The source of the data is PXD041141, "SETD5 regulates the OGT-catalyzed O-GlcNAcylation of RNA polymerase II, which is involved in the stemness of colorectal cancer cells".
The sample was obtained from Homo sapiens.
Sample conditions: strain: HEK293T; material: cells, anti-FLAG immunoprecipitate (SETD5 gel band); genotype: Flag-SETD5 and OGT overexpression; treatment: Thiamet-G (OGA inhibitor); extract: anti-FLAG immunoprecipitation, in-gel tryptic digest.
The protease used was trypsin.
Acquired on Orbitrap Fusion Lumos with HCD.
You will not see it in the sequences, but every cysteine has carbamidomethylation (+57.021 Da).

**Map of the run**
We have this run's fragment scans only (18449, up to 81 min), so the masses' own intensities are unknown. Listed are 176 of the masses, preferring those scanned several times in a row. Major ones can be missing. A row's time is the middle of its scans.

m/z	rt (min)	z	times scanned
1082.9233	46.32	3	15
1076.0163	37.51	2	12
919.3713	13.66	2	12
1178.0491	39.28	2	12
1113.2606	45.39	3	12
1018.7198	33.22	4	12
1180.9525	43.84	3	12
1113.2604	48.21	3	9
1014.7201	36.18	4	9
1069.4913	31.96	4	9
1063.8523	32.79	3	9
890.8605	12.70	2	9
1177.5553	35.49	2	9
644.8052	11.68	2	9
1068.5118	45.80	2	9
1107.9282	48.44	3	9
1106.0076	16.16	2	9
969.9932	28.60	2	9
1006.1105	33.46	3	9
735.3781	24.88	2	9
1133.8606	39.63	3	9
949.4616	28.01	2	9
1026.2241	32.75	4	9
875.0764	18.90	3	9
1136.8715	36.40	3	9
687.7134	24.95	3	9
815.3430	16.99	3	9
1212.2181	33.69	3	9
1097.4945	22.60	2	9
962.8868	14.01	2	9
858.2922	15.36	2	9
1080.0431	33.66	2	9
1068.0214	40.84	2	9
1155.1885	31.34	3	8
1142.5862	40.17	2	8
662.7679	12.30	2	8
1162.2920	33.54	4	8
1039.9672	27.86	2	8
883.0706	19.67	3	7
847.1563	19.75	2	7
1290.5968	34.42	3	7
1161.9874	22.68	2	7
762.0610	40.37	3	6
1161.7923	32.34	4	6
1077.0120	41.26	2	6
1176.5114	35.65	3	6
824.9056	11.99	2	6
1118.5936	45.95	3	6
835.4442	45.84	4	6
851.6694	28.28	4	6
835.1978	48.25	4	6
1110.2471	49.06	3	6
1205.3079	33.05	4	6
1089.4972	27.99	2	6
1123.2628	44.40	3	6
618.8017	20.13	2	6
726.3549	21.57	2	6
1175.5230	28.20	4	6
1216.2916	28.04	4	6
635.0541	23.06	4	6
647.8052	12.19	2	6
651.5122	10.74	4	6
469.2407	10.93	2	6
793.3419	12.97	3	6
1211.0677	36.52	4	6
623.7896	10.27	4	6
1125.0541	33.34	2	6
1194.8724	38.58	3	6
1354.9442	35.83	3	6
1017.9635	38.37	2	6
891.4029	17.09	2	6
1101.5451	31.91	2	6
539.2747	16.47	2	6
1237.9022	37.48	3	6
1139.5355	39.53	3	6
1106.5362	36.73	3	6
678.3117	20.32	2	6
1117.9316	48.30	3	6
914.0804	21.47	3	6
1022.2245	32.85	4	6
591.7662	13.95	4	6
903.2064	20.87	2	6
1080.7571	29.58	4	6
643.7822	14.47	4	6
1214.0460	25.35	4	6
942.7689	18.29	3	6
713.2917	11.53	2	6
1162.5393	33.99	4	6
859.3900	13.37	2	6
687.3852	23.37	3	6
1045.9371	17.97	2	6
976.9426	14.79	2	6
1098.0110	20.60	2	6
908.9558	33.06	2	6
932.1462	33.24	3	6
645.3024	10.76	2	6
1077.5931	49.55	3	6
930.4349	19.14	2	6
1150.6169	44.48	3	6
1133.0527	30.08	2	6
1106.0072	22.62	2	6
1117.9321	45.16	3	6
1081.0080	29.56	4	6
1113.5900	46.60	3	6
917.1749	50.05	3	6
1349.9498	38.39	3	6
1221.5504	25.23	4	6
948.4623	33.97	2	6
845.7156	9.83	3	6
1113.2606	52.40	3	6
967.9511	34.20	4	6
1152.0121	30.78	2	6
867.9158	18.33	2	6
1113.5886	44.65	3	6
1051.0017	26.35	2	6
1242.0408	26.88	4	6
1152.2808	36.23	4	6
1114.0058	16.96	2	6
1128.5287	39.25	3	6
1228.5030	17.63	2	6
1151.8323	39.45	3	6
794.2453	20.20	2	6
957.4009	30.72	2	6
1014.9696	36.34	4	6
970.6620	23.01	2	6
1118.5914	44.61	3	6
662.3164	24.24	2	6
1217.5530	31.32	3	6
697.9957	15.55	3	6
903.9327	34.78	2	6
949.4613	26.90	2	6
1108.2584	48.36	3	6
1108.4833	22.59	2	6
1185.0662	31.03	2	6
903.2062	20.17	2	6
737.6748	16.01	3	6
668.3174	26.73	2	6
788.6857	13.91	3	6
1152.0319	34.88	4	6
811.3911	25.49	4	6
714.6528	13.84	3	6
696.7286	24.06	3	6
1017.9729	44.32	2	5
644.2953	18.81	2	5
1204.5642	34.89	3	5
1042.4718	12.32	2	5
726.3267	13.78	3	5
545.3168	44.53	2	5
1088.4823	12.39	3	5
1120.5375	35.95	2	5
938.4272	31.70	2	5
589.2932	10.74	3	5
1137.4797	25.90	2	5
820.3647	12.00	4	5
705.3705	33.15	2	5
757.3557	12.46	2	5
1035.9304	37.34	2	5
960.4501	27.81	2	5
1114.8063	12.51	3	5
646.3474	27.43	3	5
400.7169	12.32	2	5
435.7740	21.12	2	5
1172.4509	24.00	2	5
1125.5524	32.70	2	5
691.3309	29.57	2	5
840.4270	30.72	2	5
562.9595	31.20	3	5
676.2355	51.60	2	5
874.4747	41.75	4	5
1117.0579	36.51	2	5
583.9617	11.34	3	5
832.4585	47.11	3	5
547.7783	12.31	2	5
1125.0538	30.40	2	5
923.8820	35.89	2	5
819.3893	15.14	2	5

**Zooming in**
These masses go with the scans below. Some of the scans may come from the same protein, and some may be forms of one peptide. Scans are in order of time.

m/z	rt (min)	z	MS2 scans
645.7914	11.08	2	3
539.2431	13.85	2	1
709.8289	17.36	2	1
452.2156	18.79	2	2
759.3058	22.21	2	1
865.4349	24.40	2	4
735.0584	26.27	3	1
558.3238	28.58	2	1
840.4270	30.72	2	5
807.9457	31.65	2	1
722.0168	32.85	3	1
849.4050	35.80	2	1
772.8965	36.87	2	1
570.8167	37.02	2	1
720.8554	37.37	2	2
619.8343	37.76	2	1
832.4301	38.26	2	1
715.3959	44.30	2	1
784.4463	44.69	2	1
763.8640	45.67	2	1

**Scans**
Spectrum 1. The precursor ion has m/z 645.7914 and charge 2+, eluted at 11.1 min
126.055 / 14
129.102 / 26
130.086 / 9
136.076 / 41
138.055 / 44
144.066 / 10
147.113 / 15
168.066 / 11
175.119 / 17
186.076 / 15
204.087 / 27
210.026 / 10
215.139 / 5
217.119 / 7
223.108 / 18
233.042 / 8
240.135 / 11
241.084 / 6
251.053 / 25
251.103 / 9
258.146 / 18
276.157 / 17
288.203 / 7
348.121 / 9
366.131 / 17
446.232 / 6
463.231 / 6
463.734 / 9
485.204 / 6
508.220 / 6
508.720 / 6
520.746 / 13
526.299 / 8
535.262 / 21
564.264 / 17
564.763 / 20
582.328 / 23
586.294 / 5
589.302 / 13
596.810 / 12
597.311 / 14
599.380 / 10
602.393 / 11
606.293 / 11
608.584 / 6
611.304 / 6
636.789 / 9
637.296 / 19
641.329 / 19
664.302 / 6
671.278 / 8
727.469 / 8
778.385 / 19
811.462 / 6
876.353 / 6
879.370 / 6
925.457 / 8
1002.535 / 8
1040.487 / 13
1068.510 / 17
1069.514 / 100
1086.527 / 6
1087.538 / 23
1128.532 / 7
Leading candidate: YSDFHDLHEK
Chance of being right: 0.99
From: Nischarin (NISCH, Q9Y2I1)
Annotated peaks: y1 147.113, y2 276.157, y4 526.299, y5 641.329, y6 778.385, y7 925.457, y7++ 463.231, y8 1040.487, y8++ 520.746, y9++ 564.264, b2 251.103, b3 366.131, b8++ 508.220, y1-H2O 129.102, y1-NH3 130.086, y2-H2O 258.146, b3-H2O 348.121, a2 223.108, precursor-H2O++ 636.789, imm Y 136.076, b8++ iso1 508.720, y9++ iso1 564.763

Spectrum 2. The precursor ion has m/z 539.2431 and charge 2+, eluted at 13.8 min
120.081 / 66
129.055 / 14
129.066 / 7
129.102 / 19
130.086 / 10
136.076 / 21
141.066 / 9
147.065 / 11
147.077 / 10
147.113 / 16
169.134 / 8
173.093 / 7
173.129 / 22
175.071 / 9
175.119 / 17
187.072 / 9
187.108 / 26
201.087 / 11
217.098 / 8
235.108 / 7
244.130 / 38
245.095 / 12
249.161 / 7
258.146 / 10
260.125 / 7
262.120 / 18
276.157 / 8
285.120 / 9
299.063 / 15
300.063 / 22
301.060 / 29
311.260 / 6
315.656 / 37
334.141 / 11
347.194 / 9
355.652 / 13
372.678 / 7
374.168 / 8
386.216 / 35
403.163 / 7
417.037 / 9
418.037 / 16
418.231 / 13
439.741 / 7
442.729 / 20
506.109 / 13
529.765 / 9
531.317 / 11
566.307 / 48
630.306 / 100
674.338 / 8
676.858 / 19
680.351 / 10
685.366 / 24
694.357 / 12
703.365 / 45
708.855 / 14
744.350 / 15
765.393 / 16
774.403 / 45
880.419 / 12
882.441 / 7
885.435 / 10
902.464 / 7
Leading candidate: ADFNPM(ox)PNR
Chance of being right: 0.98
From: Nischarin (NISCH, Q9Y2I1)
Annotated peaks: y1 175.119, y3 386.216, y5 630.306, y5++ 315.656, y6 744.350, y6++ 372.678, b2 187.072, b3 334.141, y5-CH4SO 566.307, y6-CH4SO 680.351, imm F 120.081
Looks chimeric with: SSQAGDIAAEK, 2+, precursor 538.76. Ions: y1 147.113, b2 175.071, y2 276.157, y3 347.194, b4 374.168, y4 418.231, y5 531.317, y7 703.365, y8 774.403, y9 902.464

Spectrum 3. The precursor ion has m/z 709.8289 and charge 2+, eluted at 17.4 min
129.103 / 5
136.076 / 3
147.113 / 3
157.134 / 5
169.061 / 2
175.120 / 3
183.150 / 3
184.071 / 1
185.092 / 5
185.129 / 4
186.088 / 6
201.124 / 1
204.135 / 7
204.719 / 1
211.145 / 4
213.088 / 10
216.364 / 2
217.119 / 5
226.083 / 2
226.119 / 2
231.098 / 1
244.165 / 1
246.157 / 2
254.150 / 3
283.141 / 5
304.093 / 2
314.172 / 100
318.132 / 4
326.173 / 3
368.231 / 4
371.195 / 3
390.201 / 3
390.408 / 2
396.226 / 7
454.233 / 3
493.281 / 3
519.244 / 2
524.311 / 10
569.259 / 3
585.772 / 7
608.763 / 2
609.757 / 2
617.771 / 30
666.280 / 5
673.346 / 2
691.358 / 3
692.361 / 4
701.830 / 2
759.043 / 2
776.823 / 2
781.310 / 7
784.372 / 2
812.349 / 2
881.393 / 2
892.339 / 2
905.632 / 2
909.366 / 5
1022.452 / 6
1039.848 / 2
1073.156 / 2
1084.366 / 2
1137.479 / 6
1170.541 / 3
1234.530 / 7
Leading candidate: LAPDLQDM(ox)EGEGK
Chance of being right: 0.99
From: Tetratricopeptide repeat protein 28 (TTC28, Q96AY4)
Annotated peaks: y1 147.113, y2 204.135, y4 390.201, y5 519.244, y6 666.280, y7 781.310, y8 909.366, y9 1022.452, y10 1137.479, y11 1234.530, y11++ 617.771, b2 185.129, y1-H2O 129.103, y8-NH3 892.339, y11-CH4SO 1170.541, y11-CH4SO++ 585.772, y11-H2O++ 608.763, a2 157.134, int PDL 326.173, int PDLQ 454.233, int PDLQD 569.259

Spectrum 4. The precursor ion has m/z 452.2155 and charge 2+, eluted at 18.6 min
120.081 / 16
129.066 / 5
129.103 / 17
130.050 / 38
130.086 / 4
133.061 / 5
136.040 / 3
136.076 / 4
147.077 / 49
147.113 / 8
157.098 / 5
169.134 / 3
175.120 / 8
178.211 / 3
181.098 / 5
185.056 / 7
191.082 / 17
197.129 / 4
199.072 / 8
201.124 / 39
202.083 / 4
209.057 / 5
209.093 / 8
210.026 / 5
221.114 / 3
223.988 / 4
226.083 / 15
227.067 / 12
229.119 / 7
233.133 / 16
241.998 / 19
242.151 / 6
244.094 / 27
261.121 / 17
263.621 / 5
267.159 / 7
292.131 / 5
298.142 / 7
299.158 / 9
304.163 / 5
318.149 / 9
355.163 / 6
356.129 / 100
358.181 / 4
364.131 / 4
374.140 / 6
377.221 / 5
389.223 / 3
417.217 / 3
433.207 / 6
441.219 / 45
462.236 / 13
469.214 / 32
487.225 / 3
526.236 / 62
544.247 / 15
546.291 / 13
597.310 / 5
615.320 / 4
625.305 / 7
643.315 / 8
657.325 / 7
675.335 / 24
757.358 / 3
Leading candidate: EPM(ox)IGVNQ
Chance of being right: 0.99
From: Alpha-S1-casein (CSN1S1, P02662, Bos taurus), a common contaminant
Annotated peaks: y1 147.077, y2 261.121, y4 417.217, b3 374.140, b4 487.225, b5 544.247, b6 643.315, b7 757.358, y1-H2O 129.066, y1-NH3 130.050, y2-NH3 244.094, b2-H2O 209.093, b3-H2O 356.129, b4-H2O 469.214, b5-H2O 526.236, b6-H2O 625.305, a6 615.320, int GV-CO 129.103, int GV 157.098, int M(ox)IG 318.149, int PM(ox)I 358.181

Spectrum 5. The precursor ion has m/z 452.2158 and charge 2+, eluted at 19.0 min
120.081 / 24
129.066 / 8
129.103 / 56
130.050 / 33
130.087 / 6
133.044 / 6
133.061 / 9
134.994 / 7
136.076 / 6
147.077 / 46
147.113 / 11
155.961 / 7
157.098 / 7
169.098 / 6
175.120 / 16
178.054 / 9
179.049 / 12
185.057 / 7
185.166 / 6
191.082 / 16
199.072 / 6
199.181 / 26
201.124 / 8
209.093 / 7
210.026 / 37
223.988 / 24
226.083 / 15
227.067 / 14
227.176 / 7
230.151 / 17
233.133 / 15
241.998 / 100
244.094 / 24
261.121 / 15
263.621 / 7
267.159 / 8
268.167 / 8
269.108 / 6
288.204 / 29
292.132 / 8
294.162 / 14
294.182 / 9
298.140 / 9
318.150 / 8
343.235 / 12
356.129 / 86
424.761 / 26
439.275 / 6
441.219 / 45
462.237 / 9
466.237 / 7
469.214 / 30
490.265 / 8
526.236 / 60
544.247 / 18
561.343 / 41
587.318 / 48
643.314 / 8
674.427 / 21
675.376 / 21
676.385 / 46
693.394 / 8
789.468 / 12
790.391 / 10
The same precursor as scan 4 and at about the same time. The peaks in common include scan 4's b5, b6, y1 and y2.
Leading candidate: EPM(ox)IGVNQ
Chance of being right: 0.55
Runners-up: anything else [0.45]
From: Alpha-S1-casein (CSN1S1, P02662, Bos taurus), a common contaminant, if the peptide is right
Annotated peaks: y1 147.077, y2 261.121, b5 544.247, b6 643.314, y1-H2O 129.066, y1-NH3 130.050, y2-NH3 244.094, b2-H2O 209.093, b3-H2O 356.129, b4-H2O 469.214, b5-H2O 526.236, int M(ox)IG 318.150

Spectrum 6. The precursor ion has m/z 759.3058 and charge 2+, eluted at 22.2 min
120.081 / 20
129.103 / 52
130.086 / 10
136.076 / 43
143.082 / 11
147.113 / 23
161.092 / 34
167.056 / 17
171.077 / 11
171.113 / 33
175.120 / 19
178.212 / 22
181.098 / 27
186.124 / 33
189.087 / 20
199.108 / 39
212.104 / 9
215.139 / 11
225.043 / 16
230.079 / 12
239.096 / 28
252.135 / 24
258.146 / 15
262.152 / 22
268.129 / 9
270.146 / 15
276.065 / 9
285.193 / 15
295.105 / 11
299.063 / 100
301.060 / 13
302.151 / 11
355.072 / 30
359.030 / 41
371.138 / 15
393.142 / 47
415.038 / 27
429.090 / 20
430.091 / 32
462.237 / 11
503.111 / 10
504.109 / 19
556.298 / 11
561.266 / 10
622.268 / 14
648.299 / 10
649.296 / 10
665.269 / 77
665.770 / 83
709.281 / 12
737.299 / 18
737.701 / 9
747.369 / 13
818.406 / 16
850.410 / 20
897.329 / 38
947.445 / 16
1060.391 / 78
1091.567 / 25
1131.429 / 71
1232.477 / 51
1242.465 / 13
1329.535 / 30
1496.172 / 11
Leading candidate: TSPTAYCDCWEK
Chance of being right: 0.99
From: E3 ubiquitin-protein ligase UBR5 (UBR5, O95071)
Annotated peaks: y1 147.113, y3 462.237, y4 622.268, y5 737.299, y6 897.329, y7 1060.391, y8 1131.429, y9 1232.477, y10 1329.535, y10++ 665.269, b2 189.087, b10 1242.465, y1-H2O 129.103, y1-NH3 130.086, b2-H2O 171.077, b3-H2O 268.129, a2 161.092, a3 258.146, int PTA-H2O 252.135, int PTA 270.146, imm Y 136.076, y10++ iso1 665.770

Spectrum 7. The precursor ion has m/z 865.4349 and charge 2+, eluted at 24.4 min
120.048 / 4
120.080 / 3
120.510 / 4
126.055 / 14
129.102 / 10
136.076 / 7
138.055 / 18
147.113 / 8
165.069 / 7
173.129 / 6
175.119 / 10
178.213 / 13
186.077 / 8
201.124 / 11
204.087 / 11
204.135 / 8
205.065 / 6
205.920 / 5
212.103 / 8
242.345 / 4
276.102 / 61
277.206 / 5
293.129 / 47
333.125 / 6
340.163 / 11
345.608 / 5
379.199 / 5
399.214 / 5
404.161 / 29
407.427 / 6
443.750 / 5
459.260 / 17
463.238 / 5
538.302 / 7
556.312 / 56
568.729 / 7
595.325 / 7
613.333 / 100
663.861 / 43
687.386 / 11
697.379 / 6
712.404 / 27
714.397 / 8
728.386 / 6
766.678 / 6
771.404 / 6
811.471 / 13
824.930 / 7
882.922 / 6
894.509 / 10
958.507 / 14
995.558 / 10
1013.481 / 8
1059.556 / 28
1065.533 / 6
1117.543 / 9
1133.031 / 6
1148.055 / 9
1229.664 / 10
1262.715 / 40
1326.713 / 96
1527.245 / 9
Leading candidate: AGM(ox)QPGLTM(ox)VVGPPGTGK
Chance of being right: 0.99
From: RNA helicase aquarius (AQR, O60306)
Annotated peaks: y1 147.113, y2 204.135, y5 459.260, y6 556.312, y7 613.333, y8 712.404, y9 811.471, y10 958.507, y11 1059.556, y13 1229.664, y14 1326.713, y14++ 663.861, b3 276.102, b4 404.161, b11 1117.543, y1-H2O 129.102, y6-H2O 538.302, y7-H2O 595.325, y10-CH4SO 894.509, y11-CH4SO 995.558, y14-CH4SO 1262.715, b3-CH4SO 212.103, b4-CH4SO 340.163, int GM(ox) 205.065, int GM(ox)Q 333.125

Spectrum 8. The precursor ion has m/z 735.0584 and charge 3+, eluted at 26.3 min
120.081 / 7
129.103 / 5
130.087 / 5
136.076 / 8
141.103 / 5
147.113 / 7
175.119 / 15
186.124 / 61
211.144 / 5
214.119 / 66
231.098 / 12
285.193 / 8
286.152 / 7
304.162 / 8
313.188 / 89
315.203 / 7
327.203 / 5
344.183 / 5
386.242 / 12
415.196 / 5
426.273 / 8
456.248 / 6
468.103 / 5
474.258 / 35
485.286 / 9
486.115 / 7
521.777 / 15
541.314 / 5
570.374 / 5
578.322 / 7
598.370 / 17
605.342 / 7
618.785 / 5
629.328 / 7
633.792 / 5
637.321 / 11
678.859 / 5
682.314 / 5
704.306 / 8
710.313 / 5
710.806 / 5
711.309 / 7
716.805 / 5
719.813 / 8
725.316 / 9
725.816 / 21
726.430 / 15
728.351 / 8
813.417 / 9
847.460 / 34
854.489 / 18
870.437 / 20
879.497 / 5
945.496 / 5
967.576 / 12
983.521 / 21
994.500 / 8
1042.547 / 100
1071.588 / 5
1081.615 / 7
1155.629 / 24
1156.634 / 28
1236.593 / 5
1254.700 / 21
Leading candidate: RISQIQQLNQM(ox)PLYPTEK
Chance of being right: 0.99
From: RNA helicase aquarius (AQR, O60306)
Annotated peaks: y1 147.113, y4 474.258, y5 637.321, y7 847.460, y8 994.500, y10 1236.593, b4 485.286, b5 598.370, b6 726.430, b7 854.489, b8 967.576, b9 1081.615, b9++ 541.314, b10++ 605.342, b11++ 678.859, y1-H2O 129.103, y1-NH3 130.087, y4-H2O 456.248, a5 570.374, imm Y 136.076

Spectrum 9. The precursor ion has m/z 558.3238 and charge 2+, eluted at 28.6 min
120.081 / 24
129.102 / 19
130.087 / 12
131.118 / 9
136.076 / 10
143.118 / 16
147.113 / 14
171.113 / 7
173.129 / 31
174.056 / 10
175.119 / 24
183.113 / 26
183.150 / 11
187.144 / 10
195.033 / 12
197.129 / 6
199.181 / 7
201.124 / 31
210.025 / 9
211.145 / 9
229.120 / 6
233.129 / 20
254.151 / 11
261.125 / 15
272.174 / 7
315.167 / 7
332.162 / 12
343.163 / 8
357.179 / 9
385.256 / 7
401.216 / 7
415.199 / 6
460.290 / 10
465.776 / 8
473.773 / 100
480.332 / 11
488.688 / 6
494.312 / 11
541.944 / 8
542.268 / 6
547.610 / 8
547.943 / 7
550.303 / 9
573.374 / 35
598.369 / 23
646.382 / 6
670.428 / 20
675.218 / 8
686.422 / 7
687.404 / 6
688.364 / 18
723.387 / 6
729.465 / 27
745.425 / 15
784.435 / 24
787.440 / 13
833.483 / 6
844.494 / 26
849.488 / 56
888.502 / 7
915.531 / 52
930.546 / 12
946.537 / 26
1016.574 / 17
Leading candidate: VTADGVIALTR
Chance of being right: 0.99
From: Tetratricopeptide repeat protein 28 (TTC28, Q96AY4)
Annotated peaks: y1 175.119, y4 460.290, y5 573.374, y7 729.465, y8 844.494, y9 915.531, y10 1016.574, b2 201.124, b2-H2O 183.113, b3-H2O 254.151, a2 173.129, int ADGV 343.163

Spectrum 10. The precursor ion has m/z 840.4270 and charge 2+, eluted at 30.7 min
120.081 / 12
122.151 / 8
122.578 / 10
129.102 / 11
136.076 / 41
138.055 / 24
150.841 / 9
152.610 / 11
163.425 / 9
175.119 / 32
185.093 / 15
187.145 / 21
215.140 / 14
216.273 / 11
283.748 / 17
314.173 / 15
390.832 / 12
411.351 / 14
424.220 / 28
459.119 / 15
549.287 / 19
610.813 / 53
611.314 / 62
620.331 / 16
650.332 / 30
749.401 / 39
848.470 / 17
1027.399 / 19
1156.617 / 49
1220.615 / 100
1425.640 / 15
Leading candidate: LTGSTPM(ox)QVVTCLTR
Chance of being right: 0.99
From: Nischarin (NISCH, Q9Y2I1)
Annotated peaks: y1 175.119, y4 549.287, y5 650.332, y6 749.401, y7 848.470, y10 1220.615, y10++ 610.813, b2 215.140, y10-CH4SO 1156.617, a2 187.145, y10++ iso1 611.314

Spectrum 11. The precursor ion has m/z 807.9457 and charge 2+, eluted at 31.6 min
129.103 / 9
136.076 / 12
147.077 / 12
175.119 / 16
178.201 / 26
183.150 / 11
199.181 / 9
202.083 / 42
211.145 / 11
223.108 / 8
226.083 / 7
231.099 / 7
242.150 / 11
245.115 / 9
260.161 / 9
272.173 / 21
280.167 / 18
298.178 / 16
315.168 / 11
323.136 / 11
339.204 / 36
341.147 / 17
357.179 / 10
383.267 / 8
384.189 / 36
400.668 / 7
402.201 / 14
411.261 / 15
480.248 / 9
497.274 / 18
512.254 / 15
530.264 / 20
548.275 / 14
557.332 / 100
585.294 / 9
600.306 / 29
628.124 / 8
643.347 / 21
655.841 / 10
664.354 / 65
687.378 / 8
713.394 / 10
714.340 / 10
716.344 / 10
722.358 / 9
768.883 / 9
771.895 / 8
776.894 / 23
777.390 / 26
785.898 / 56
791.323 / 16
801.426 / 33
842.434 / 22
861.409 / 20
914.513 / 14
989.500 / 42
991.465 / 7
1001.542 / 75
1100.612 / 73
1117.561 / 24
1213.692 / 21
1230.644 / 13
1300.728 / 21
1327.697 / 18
Leading candidate: SNLSIVSINTVSQPR
Chance of being right: 0.99
From: Zinc finger C3H1 domain-containing protein (ZFC3H1, O60293)
Annotated peaks: y1 175.119, y2 272.173, y6 687.378, y7 801.426, y8 914.513, y9 1001.542, y10 1100.612, y11 1213.692, y12 1300.728, b2 202.083, b3 315.168, b4 402.201, b4-H2O 384.189, b5-H2O 497.274

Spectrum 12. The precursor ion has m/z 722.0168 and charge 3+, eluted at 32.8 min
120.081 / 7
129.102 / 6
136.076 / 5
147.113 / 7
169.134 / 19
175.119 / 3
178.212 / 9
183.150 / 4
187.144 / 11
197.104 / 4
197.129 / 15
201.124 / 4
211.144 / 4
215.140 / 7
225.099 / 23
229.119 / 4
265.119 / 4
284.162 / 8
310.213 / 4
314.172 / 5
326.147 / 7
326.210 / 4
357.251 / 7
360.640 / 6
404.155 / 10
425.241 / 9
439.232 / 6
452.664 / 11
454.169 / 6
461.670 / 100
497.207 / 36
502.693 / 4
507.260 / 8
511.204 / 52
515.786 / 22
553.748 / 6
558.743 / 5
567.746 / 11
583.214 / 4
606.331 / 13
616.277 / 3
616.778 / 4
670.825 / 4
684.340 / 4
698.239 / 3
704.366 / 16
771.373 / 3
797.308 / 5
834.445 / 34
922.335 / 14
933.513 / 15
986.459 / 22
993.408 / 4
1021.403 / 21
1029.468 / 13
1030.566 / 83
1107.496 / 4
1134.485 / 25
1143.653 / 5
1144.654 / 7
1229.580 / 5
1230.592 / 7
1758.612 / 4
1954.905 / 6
Leading candidate: SHNDEHSDVLPVLDVCSLK
Chance of being right: 0.99
From: E3 ubiquitin-protein ligase UBR5 (UBR5, O95071)
Annotated peaks: y1 147.113, y4 507.260, y5 606.331, y7 834.445, y8 933.513, y9 1030.566, y9++ 515.786, y10 1143.653, b2 225.099, b4 454.169, b5 583.214, b6++ 360.640, b7++ 404.155, b8 922.335, b8++ 461.670, b9 1021.403, b9++ 511.204, b10 1134.485, b10++ 567.746, b11++ 616.277, y1-H2O 129.102, b8-H2O++ 452.664, b9-NH3++ 502.693, b10-H2O++ 558.743, a2 197.104, a9 993.408, int PV-CO 169.134, int LP-CO 183.150, int PV 197.129, int SL 201.124, int LP 211.144, int LD 229.119, int VLP 310.213, int DVLP 425.241, int PVLDVC 684.340, b11++ iso1 616.778, y10 iso1 1144.654

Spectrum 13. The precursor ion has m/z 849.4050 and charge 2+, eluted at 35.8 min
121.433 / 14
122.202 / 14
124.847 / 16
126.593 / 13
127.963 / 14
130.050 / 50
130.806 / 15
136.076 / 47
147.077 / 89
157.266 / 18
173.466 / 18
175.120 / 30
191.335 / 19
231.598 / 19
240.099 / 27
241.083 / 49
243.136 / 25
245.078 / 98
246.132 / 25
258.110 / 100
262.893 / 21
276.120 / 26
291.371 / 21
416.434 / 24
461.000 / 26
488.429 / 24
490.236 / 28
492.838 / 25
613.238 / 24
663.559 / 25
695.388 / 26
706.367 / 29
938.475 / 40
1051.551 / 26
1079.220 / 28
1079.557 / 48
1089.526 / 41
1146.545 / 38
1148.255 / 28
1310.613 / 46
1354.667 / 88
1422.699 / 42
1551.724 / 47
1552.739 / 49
Leading candidate: EDVPSERYLGYLEQ
Chance of being right: 0.85
Runners-up: anything else [0.15]
From: Alpha-S1-casein (CSN1S1, P02662, Bos taurus), a common contaminant
Annotated peaks: y1 147.077, y2 276.120, y11 1354.667, b2 245.078, b9 1089.526, b10 1146.545, b12 1422.699, b13 1551.724, y1-NH3 130.050, y2-H2O 258.110, int LE 243.136, imm Y 136.076, b13 iso1 1552.739

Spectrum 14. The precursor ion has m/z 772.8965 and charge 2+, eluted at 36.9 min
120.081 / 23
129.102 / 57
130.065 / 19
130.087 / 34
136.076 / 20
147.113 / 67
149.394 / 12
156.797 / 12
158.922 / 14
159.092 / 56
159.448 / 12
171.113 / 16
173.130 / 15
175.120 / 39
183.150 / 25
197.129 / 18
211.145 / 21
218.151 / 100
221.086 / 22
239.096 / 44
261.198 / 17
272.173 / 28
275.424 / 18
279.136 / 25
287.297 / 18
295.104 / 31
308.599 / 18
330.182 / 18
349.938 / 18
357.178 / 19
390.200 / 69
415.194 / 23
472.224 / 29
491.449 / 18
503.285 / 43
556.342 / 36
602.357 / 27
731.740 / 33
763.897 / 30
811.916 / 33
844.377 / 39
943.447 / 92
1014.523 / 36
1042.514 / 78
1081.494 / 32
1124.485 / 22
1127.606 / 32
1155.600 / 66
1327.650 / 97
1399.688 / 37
Leading candidate: REEGWWVVIGDAK
Chance of being right: 0.99
From: U5 small nuclear ribonucleoprotein 200 kDa helicase (SNRNP200, O75643)
Annotated peaks: y1 147.113, y2 218.151, y4 390.200, y5 503.285, y6 602.357, b3 415.194, b6 844.377, b7 943.447, b8 1042.514, b9 1155.600, b11 1327.650, y1-H2O 129.102, y1-NH3 130.087, a8 1014.523, a9 1127.606, precursor-H2O++ 763.897, int IG 171.113, int IGDA 357.178, imm W 159.092

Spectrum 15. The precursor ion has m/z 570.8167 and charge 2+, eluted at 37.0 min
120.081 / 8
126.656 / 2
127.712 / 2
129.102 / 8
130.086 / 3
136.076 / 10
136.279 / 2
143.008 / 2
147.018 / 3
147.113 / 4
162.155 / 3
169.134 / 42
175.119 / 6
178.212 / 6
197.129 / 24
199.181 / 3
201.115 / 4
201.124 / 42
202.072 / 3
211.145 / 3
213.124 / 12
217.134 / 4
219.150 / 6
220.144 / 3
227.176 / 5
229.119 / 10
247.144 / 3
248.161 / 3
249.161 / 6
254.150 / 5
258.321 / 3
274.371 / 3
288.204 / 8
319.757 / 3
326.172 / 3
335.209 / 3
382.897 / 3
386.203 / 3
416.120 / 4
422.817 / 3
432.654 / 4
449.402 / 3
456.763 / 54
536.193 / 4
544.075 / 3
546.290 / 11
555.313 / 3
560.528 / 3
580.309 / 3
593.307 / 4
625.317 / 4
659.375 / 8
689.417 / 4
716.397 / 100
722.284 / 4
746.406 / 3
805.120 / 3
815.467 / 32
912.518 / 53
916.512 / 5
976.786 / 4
Leading candidate: DLPVGLEELR
Chance of being right: 0.99
From: Lysine-specific demethylase 5C (KDM5C, P41229) (or a close relative)
Annotated peaks: y1 175.119, y2 288.204, y4 546.290, y5 659.375, y6 716.397, y7 815.467, y8 912.518, y8++ 456.763, b2 229.119, b3 326.172, a2 201.124, int PV-CO 169.134, int PV 197.129, int LP 211.145, int PVG 254.150

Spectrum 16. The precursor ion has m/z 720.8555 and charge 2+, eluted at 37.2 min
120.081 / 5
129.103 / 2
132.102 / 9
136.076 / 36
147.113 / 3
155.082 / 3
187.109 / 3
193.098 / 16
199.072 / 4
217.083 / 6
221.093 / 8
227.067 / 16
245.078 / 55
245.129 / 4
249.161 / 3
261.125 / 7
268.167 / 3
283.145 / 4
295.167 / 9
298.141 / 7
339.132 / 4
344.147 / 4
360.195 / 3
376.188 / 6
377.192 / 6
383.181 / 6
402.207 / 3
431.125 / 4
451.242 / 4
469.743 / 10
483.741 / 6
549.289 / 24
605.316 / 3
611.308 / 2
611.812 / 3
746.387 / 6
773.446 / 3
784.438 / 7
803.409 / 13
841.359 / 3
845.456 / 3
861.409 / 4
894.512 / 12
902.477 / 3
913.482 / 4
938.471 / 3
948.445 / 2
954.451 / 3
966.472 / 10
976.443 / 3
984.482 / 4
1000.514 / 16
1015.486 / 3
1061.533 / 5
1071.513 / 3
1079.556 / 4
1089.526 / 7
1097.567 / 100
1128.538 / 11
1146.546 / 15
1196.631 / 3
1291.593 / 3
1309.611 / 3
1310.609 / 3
Compared with scan 13, this peptide measures about 257.10 Da lighter. Shared peaks include that scan's b2, b9 and b10. Shifted by that mass: that scan's y11 to 1097.567 (y9 here).
Leading candidate: EDVPSERYLGYL
Chance of being right: 0.99
From: Alpha-S1-casein (CSN1S1, P02662, Bos taurus), a common contaminant
Annotated peaks: y1 132.102, y2 295.167, y6 784.438, y7 913.482, y8 1000.514, y9 1097.567, y9++ 549.289, y10 1196.631, b2 245.078, b3 344.147, b8 976.443, b9 1089.526, b10 1146.546, b11 1309.611, y9-H2O 1079.556, b2-H2O 227.067, b9-H2O 1071.513, b10-H2O 1128.538, b11-H2O 1291.593, a2 217.083, a8 948.445, a9 1061.533, int GY-CO 193.098, int GY 221.093, int PSERYL 746.387, imm Y 136.076, b11 iso1 1310.609

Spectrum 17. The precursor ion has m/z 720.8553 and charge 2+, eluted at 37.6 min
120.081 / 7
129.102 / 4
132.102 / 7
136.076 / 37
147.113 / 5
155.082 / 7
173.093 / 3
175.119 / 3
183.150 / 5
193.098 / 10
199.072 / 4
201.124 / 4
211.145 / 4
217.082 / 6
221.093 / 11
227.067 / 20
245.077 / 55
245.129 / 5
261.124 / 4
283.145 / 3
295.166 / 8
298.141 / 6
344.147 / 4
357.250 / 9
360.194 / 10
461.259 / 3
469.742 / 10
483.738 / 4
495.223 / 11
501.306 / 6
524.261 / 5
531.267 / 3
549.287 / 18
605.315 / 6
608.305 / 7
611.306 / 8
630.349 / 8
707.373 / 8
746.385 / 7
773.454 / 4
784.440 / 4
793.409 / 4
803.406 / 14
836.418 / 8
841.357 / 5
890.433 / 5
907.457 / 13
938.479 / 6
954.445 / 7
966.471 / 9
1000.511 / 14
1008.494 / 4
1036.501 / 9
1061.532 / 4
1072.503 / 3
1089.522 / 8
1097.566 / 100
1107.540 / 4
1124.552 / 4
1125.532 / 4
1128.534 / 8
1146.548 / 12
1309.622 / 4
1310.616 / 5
The same precursor as scan 16 and at about the same time. The peaks in common include that scan's b10, b11, y1, y2, y6, y8, y9 and y9++.
Leading candidate: EDVPSERYLGYL
Chance of being right: 0.99
From: Alpha-S1-casein (CSN1S1, P02662, Bos taurus), a common contaminant
Annotated peaks: y1 132.102, y2 295.166, y6 784.440, y8 1000.511, y9 1097.566, y9++ 549.287, b2 245.077, b3 344.147, b9 1089.522, b10 1146.548, b11 1309.622, b2-H2O 227.067, b9-NH3 1072.503, b10-H2O 1128.534, a2 217.082, a9 1061.532, int GY-CO 193.098, int GY 221.093, int PSERYL 746.385, imm Y 136.076, b11 iso1 1310.616

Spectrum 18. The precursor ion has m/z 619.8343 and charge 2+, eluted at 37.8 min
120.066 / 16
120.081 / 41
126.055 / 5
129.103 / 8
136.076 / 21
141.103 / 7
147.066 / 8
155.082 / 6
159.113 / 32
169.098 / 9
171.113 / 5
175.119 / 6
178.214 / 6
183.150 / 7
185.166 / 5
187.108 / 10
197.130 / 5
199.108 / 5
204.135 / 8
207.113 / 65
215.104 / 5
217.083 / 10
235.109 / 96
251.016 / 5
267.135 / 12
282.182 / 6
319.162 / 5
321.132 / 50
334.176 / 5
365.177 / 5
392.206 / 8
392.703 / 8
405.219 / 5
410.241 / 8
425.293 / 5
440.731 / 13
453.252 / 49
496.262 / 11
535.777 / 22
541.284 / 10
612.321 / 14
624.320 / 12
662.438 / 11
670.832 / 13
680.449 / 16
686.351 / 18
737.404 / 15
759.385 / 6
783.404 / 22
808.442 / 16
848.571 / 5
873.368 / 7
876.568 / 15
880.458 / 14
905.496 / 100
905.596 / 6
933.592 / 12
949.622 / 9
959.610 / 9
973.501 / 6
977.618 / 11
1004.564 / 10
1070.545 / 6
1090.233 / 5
Leading candidate: AYVPALQMAFK
Chance of being right: 0.99
From: DNA-dependent protein kinase catalytic subunit (PRKDC, P78527)
Annotated peaks: y4 496.262, y5 624.320, y6 737.404, y7 808.442, y8 905.496, y8++ 453.252, y9 1004.564, b2 235.109, b3 334.176, y1-H2O 129.103, a2 207.113, int PA-CO 141.103, int PA 169.098, int VP 197.130, int PAL 282.182, int PALQ 410.241, int PALQM 541.284, int PALQMA 612.321, imm F 120.081, imm Y 136.076

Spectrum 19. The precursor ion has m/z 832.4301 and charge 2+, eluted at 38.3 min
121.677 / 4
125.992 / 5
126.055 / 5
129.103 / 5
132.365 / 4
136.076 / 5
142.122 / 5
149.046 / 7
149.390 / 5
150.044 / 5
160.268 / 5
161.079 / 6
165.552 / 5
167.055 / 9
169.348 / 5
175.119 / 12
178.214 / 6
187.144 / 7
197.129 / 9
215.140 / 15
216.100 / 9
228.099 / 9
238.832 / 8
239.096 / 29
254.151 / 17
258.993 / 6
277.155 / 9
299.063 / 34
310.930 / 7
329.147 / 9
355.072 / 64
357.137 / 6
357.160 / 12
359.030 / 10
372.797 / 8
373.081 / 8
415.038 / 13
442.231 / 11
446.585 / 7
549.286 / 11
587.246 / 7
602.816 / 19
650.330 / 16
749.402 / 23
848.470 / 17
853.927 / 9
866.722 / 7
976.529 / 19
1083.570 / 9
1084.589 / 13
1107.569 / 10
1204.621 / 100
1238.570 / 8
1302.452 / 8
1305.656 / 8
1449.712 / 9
Against scan 10, the neutral mass is about 15.99 Da lighter. The peaks in common include that scan's b2, y1, y4, y5, y6 and y7. Moved by the same mass, divided by the ion's charge: that scan's y10 to 1204.621, y10++ to 602.816.
Leading candidate: LTGSTPMQVVTCLTR
Chance of being right: 0.99
From: Nischarin (NISCH, Q9Y2I1)
Annotated peaks: y1 175.119, y4 549.286, y5 650.330, y6 749.402, y7 848.470, y8 976.529, y9 1107.569, y10 1204.621, y10++ 602.816, y13 1449.712, b2 215.140, b2-H2O 197.129, b3-H2O 254.151, b5-H2O 442.231, a2 187.144, int PMQ 357.160

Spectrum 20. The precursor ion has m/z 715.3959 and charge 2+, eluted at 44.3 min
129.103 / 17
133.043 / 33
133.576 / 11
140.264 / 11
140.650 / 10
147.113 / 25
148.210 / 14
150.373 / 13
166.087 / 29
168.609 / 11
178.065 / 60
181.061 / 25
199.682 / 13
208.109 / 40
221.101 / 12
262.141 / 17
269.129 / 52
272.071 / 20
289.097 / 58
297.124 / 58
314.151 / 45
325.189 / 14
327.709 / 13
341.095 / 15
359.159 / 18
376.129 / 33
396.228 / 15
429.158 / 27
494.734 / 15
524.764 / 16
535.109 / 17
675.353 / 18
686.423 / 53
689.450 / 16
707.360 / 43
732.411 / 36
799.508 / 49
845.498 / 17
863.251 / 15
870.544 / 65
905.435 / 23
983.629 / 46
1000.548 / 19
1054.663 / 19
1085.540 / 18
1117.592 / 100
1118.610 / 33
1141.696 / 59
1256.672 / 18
Leading candidate: CQSALAILQNALK
Chance of being right: 0.99
From: Zinc finger C3H1 domain-containing protein (ZFC3H1, O60293)
Annotated peaks: y1 147.113, y6 686.423, y7 799.508, y8 870.544, y9 983.629, y10 1054.663, y11 1141.696, b2 289.097, b3 376.129, y1-H2O 129.103, b2-NH3 272.071, b4-H2O 429.158, a1 133.043

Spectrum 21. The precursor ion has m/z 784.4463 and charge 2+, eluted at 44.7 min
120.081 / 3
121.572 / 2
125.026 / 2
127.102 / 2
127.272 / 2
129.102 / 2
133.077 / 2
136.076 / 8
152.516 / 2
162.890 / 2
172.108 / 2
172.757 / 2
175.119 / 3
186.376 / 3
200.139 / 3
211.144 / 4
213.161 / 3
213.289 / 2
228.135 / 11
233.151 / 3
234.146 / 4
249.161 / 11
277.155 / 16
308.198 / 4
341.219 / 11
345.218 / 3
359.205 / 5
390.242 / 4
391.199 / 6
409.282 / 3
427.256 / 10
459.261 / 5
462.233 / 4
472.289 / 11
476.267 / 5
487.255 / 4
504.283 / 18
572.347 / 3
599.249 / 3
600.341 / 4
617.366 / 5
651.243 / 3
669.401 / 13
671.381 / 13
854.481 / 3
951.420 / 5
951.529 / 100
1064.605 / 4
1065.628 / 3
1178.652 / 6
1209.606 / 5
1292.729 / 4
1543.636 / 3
Leading candidate: YLLNIPGPIDIPSR
Chance of being right: 0.99
From: Zinc finger C3H1 domain-containing protein (ZFC3H1, O60293)
Annotated peaks: y1 175.119, y3 359.205, y4 472.289, y8 854.481, y9 951.529, y9++ 476.267, y10 1064.605, y11 1178.652, b2 277.155, b3 390.242, b4 504.283, b5 617.366, b4-NH3 487.255, b5-NH3 600.341, a2 249.161, int LN-CO 200.139, int IP 211.144, int LN 228.135, int LLN 341.219, imm Y 136.076

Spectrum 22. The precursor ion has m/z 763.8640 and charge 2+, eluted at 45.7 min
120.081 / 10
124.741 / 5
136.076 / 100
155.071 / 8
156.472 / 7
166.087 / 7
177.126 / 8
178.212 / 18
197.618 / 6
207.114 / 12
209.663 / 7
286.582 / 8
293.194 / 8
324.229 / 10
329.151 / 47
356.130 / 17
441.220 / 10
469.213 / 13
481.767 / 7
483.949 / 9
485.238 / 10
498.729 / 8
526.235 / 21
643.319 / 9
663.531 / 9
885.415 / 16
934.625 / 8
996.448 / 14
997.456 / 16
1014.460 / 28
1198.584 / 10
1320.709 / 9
Leading candidate: EPM(ox)IGVNQELAYF
Chance of being right: 0.85
Runners-up: anything else [0.15]
From: Alpha-S1-casein (CSN1S1, P02662, Bos taurus), a common contaminant
Annotated peaks: y1 166.087, y2 329.151, b6 643.319, b8 885.415, b9 1014.460, b11 1198.584, b3-H2O 356.130, b4-H2O 469.213, b5-H2O 526.235, b9-H2O 996.448, int NQEL 485.238, imm F 120.081, imm Y 136.076, b9-H2O iso1 997.456

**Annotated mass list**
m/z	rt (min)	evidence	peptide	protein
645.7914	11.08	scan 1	YSDFHDLHEK	NISCH
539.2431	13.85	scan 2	ADFNPM(ox)PNR	NISCH
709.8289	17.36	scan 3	LAPDLQDM(ox)EGEGK	TTC28
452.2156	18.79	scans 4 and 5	EPM(ox)IGVNQ	CSN1S1 of Bos taurus, a contaminant
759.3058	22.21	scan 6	TSPTAYCDCWEK	UBR5
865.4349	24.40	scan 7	AGM(ox)QPGLTM(ox)VVGPPGTGK	AQR
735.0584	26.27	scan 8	RISQIQQLNQM(ox)PLYPTEK	AQR
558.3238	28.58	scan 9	VTADGVIALTR	TTC28
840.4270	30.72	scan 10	LTGSTPM(ox)QVVTCLTR	NISCH
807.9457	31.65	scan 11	SNLSIVSINTVSQPR	ZFC3H1
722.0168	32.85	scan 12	SHNDEHSDVLPVLDVCSLK	UBR5
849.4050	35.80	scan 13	EDVPSERYLGYLEQ	CSN1S1 of Bos taurus, a contaminant
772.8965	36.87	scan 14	REEGWWVVIGDAK	SNRNP200
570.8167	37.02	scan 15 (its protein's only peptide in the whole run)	DLPVGLEELR	KDM5C (or a close relative) (rests on one peptide)
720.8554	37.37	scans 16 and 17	EDVPSERYLGYL	CSN1S1 of Bos taurus, a contaminant
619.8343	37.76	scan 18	AYVPALQMAFK	PRKDC
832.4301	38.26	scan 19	LTGSTPMQVVTCLTR	NISCH
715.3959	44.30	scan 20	CQSALAILQNALK	ZFC3H1
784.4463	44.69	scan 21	YLLNIPGPIDIPSR	ZFC3H1
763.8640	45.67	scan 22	EPM(ox)IGVNQELAYF	CSN1S1 of Bos taurus, a contaminant

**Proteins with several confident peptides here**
- Scans 1, 2, 10 and 19: 3 peptides of Nischarin (NISCH, Q9Y2I1). These scans cover residues 50-59, 922-930 and 1246-1260 of its 1504 residues.
- Scans 3 and 9: 2 peptides of Tetratricopeptide repeat protein 28 (TTC28, Q96AY4). These scans cover residues 623-635 and 1633-1643 of its 2481 residues.
- Scans 4, 13, 16, 17 and 22: 4 peptides of Alpha-S1-casein (CSN1S1, P02662, Bos taurus), a common contaminant. These scans cover residues 99-112 and 148-160 of its 214 residues. Scan 5 may belong here too.
- Scans 6 and 12: 2 peptides of E3 ubiquitin-protein ligase UBR5 (UBR5, O95071). These scans cover residues 1226-1237 and 1927-1945 of its 2799 residues.
- Scans 7 and 8: 2 peptides of RNA helicase aquarius (AQR, O60306). These scans cover residues 414-431 and 812-829 of its 1485 residues.
- Scans 11, 20 and 21: 3 peptides of Zinc finger C3H1 domain-containing protein (ZFC3H1, O60293). These scans cover residues 668-682, 1494-1506 and 1716-1729 of its 1989 residues.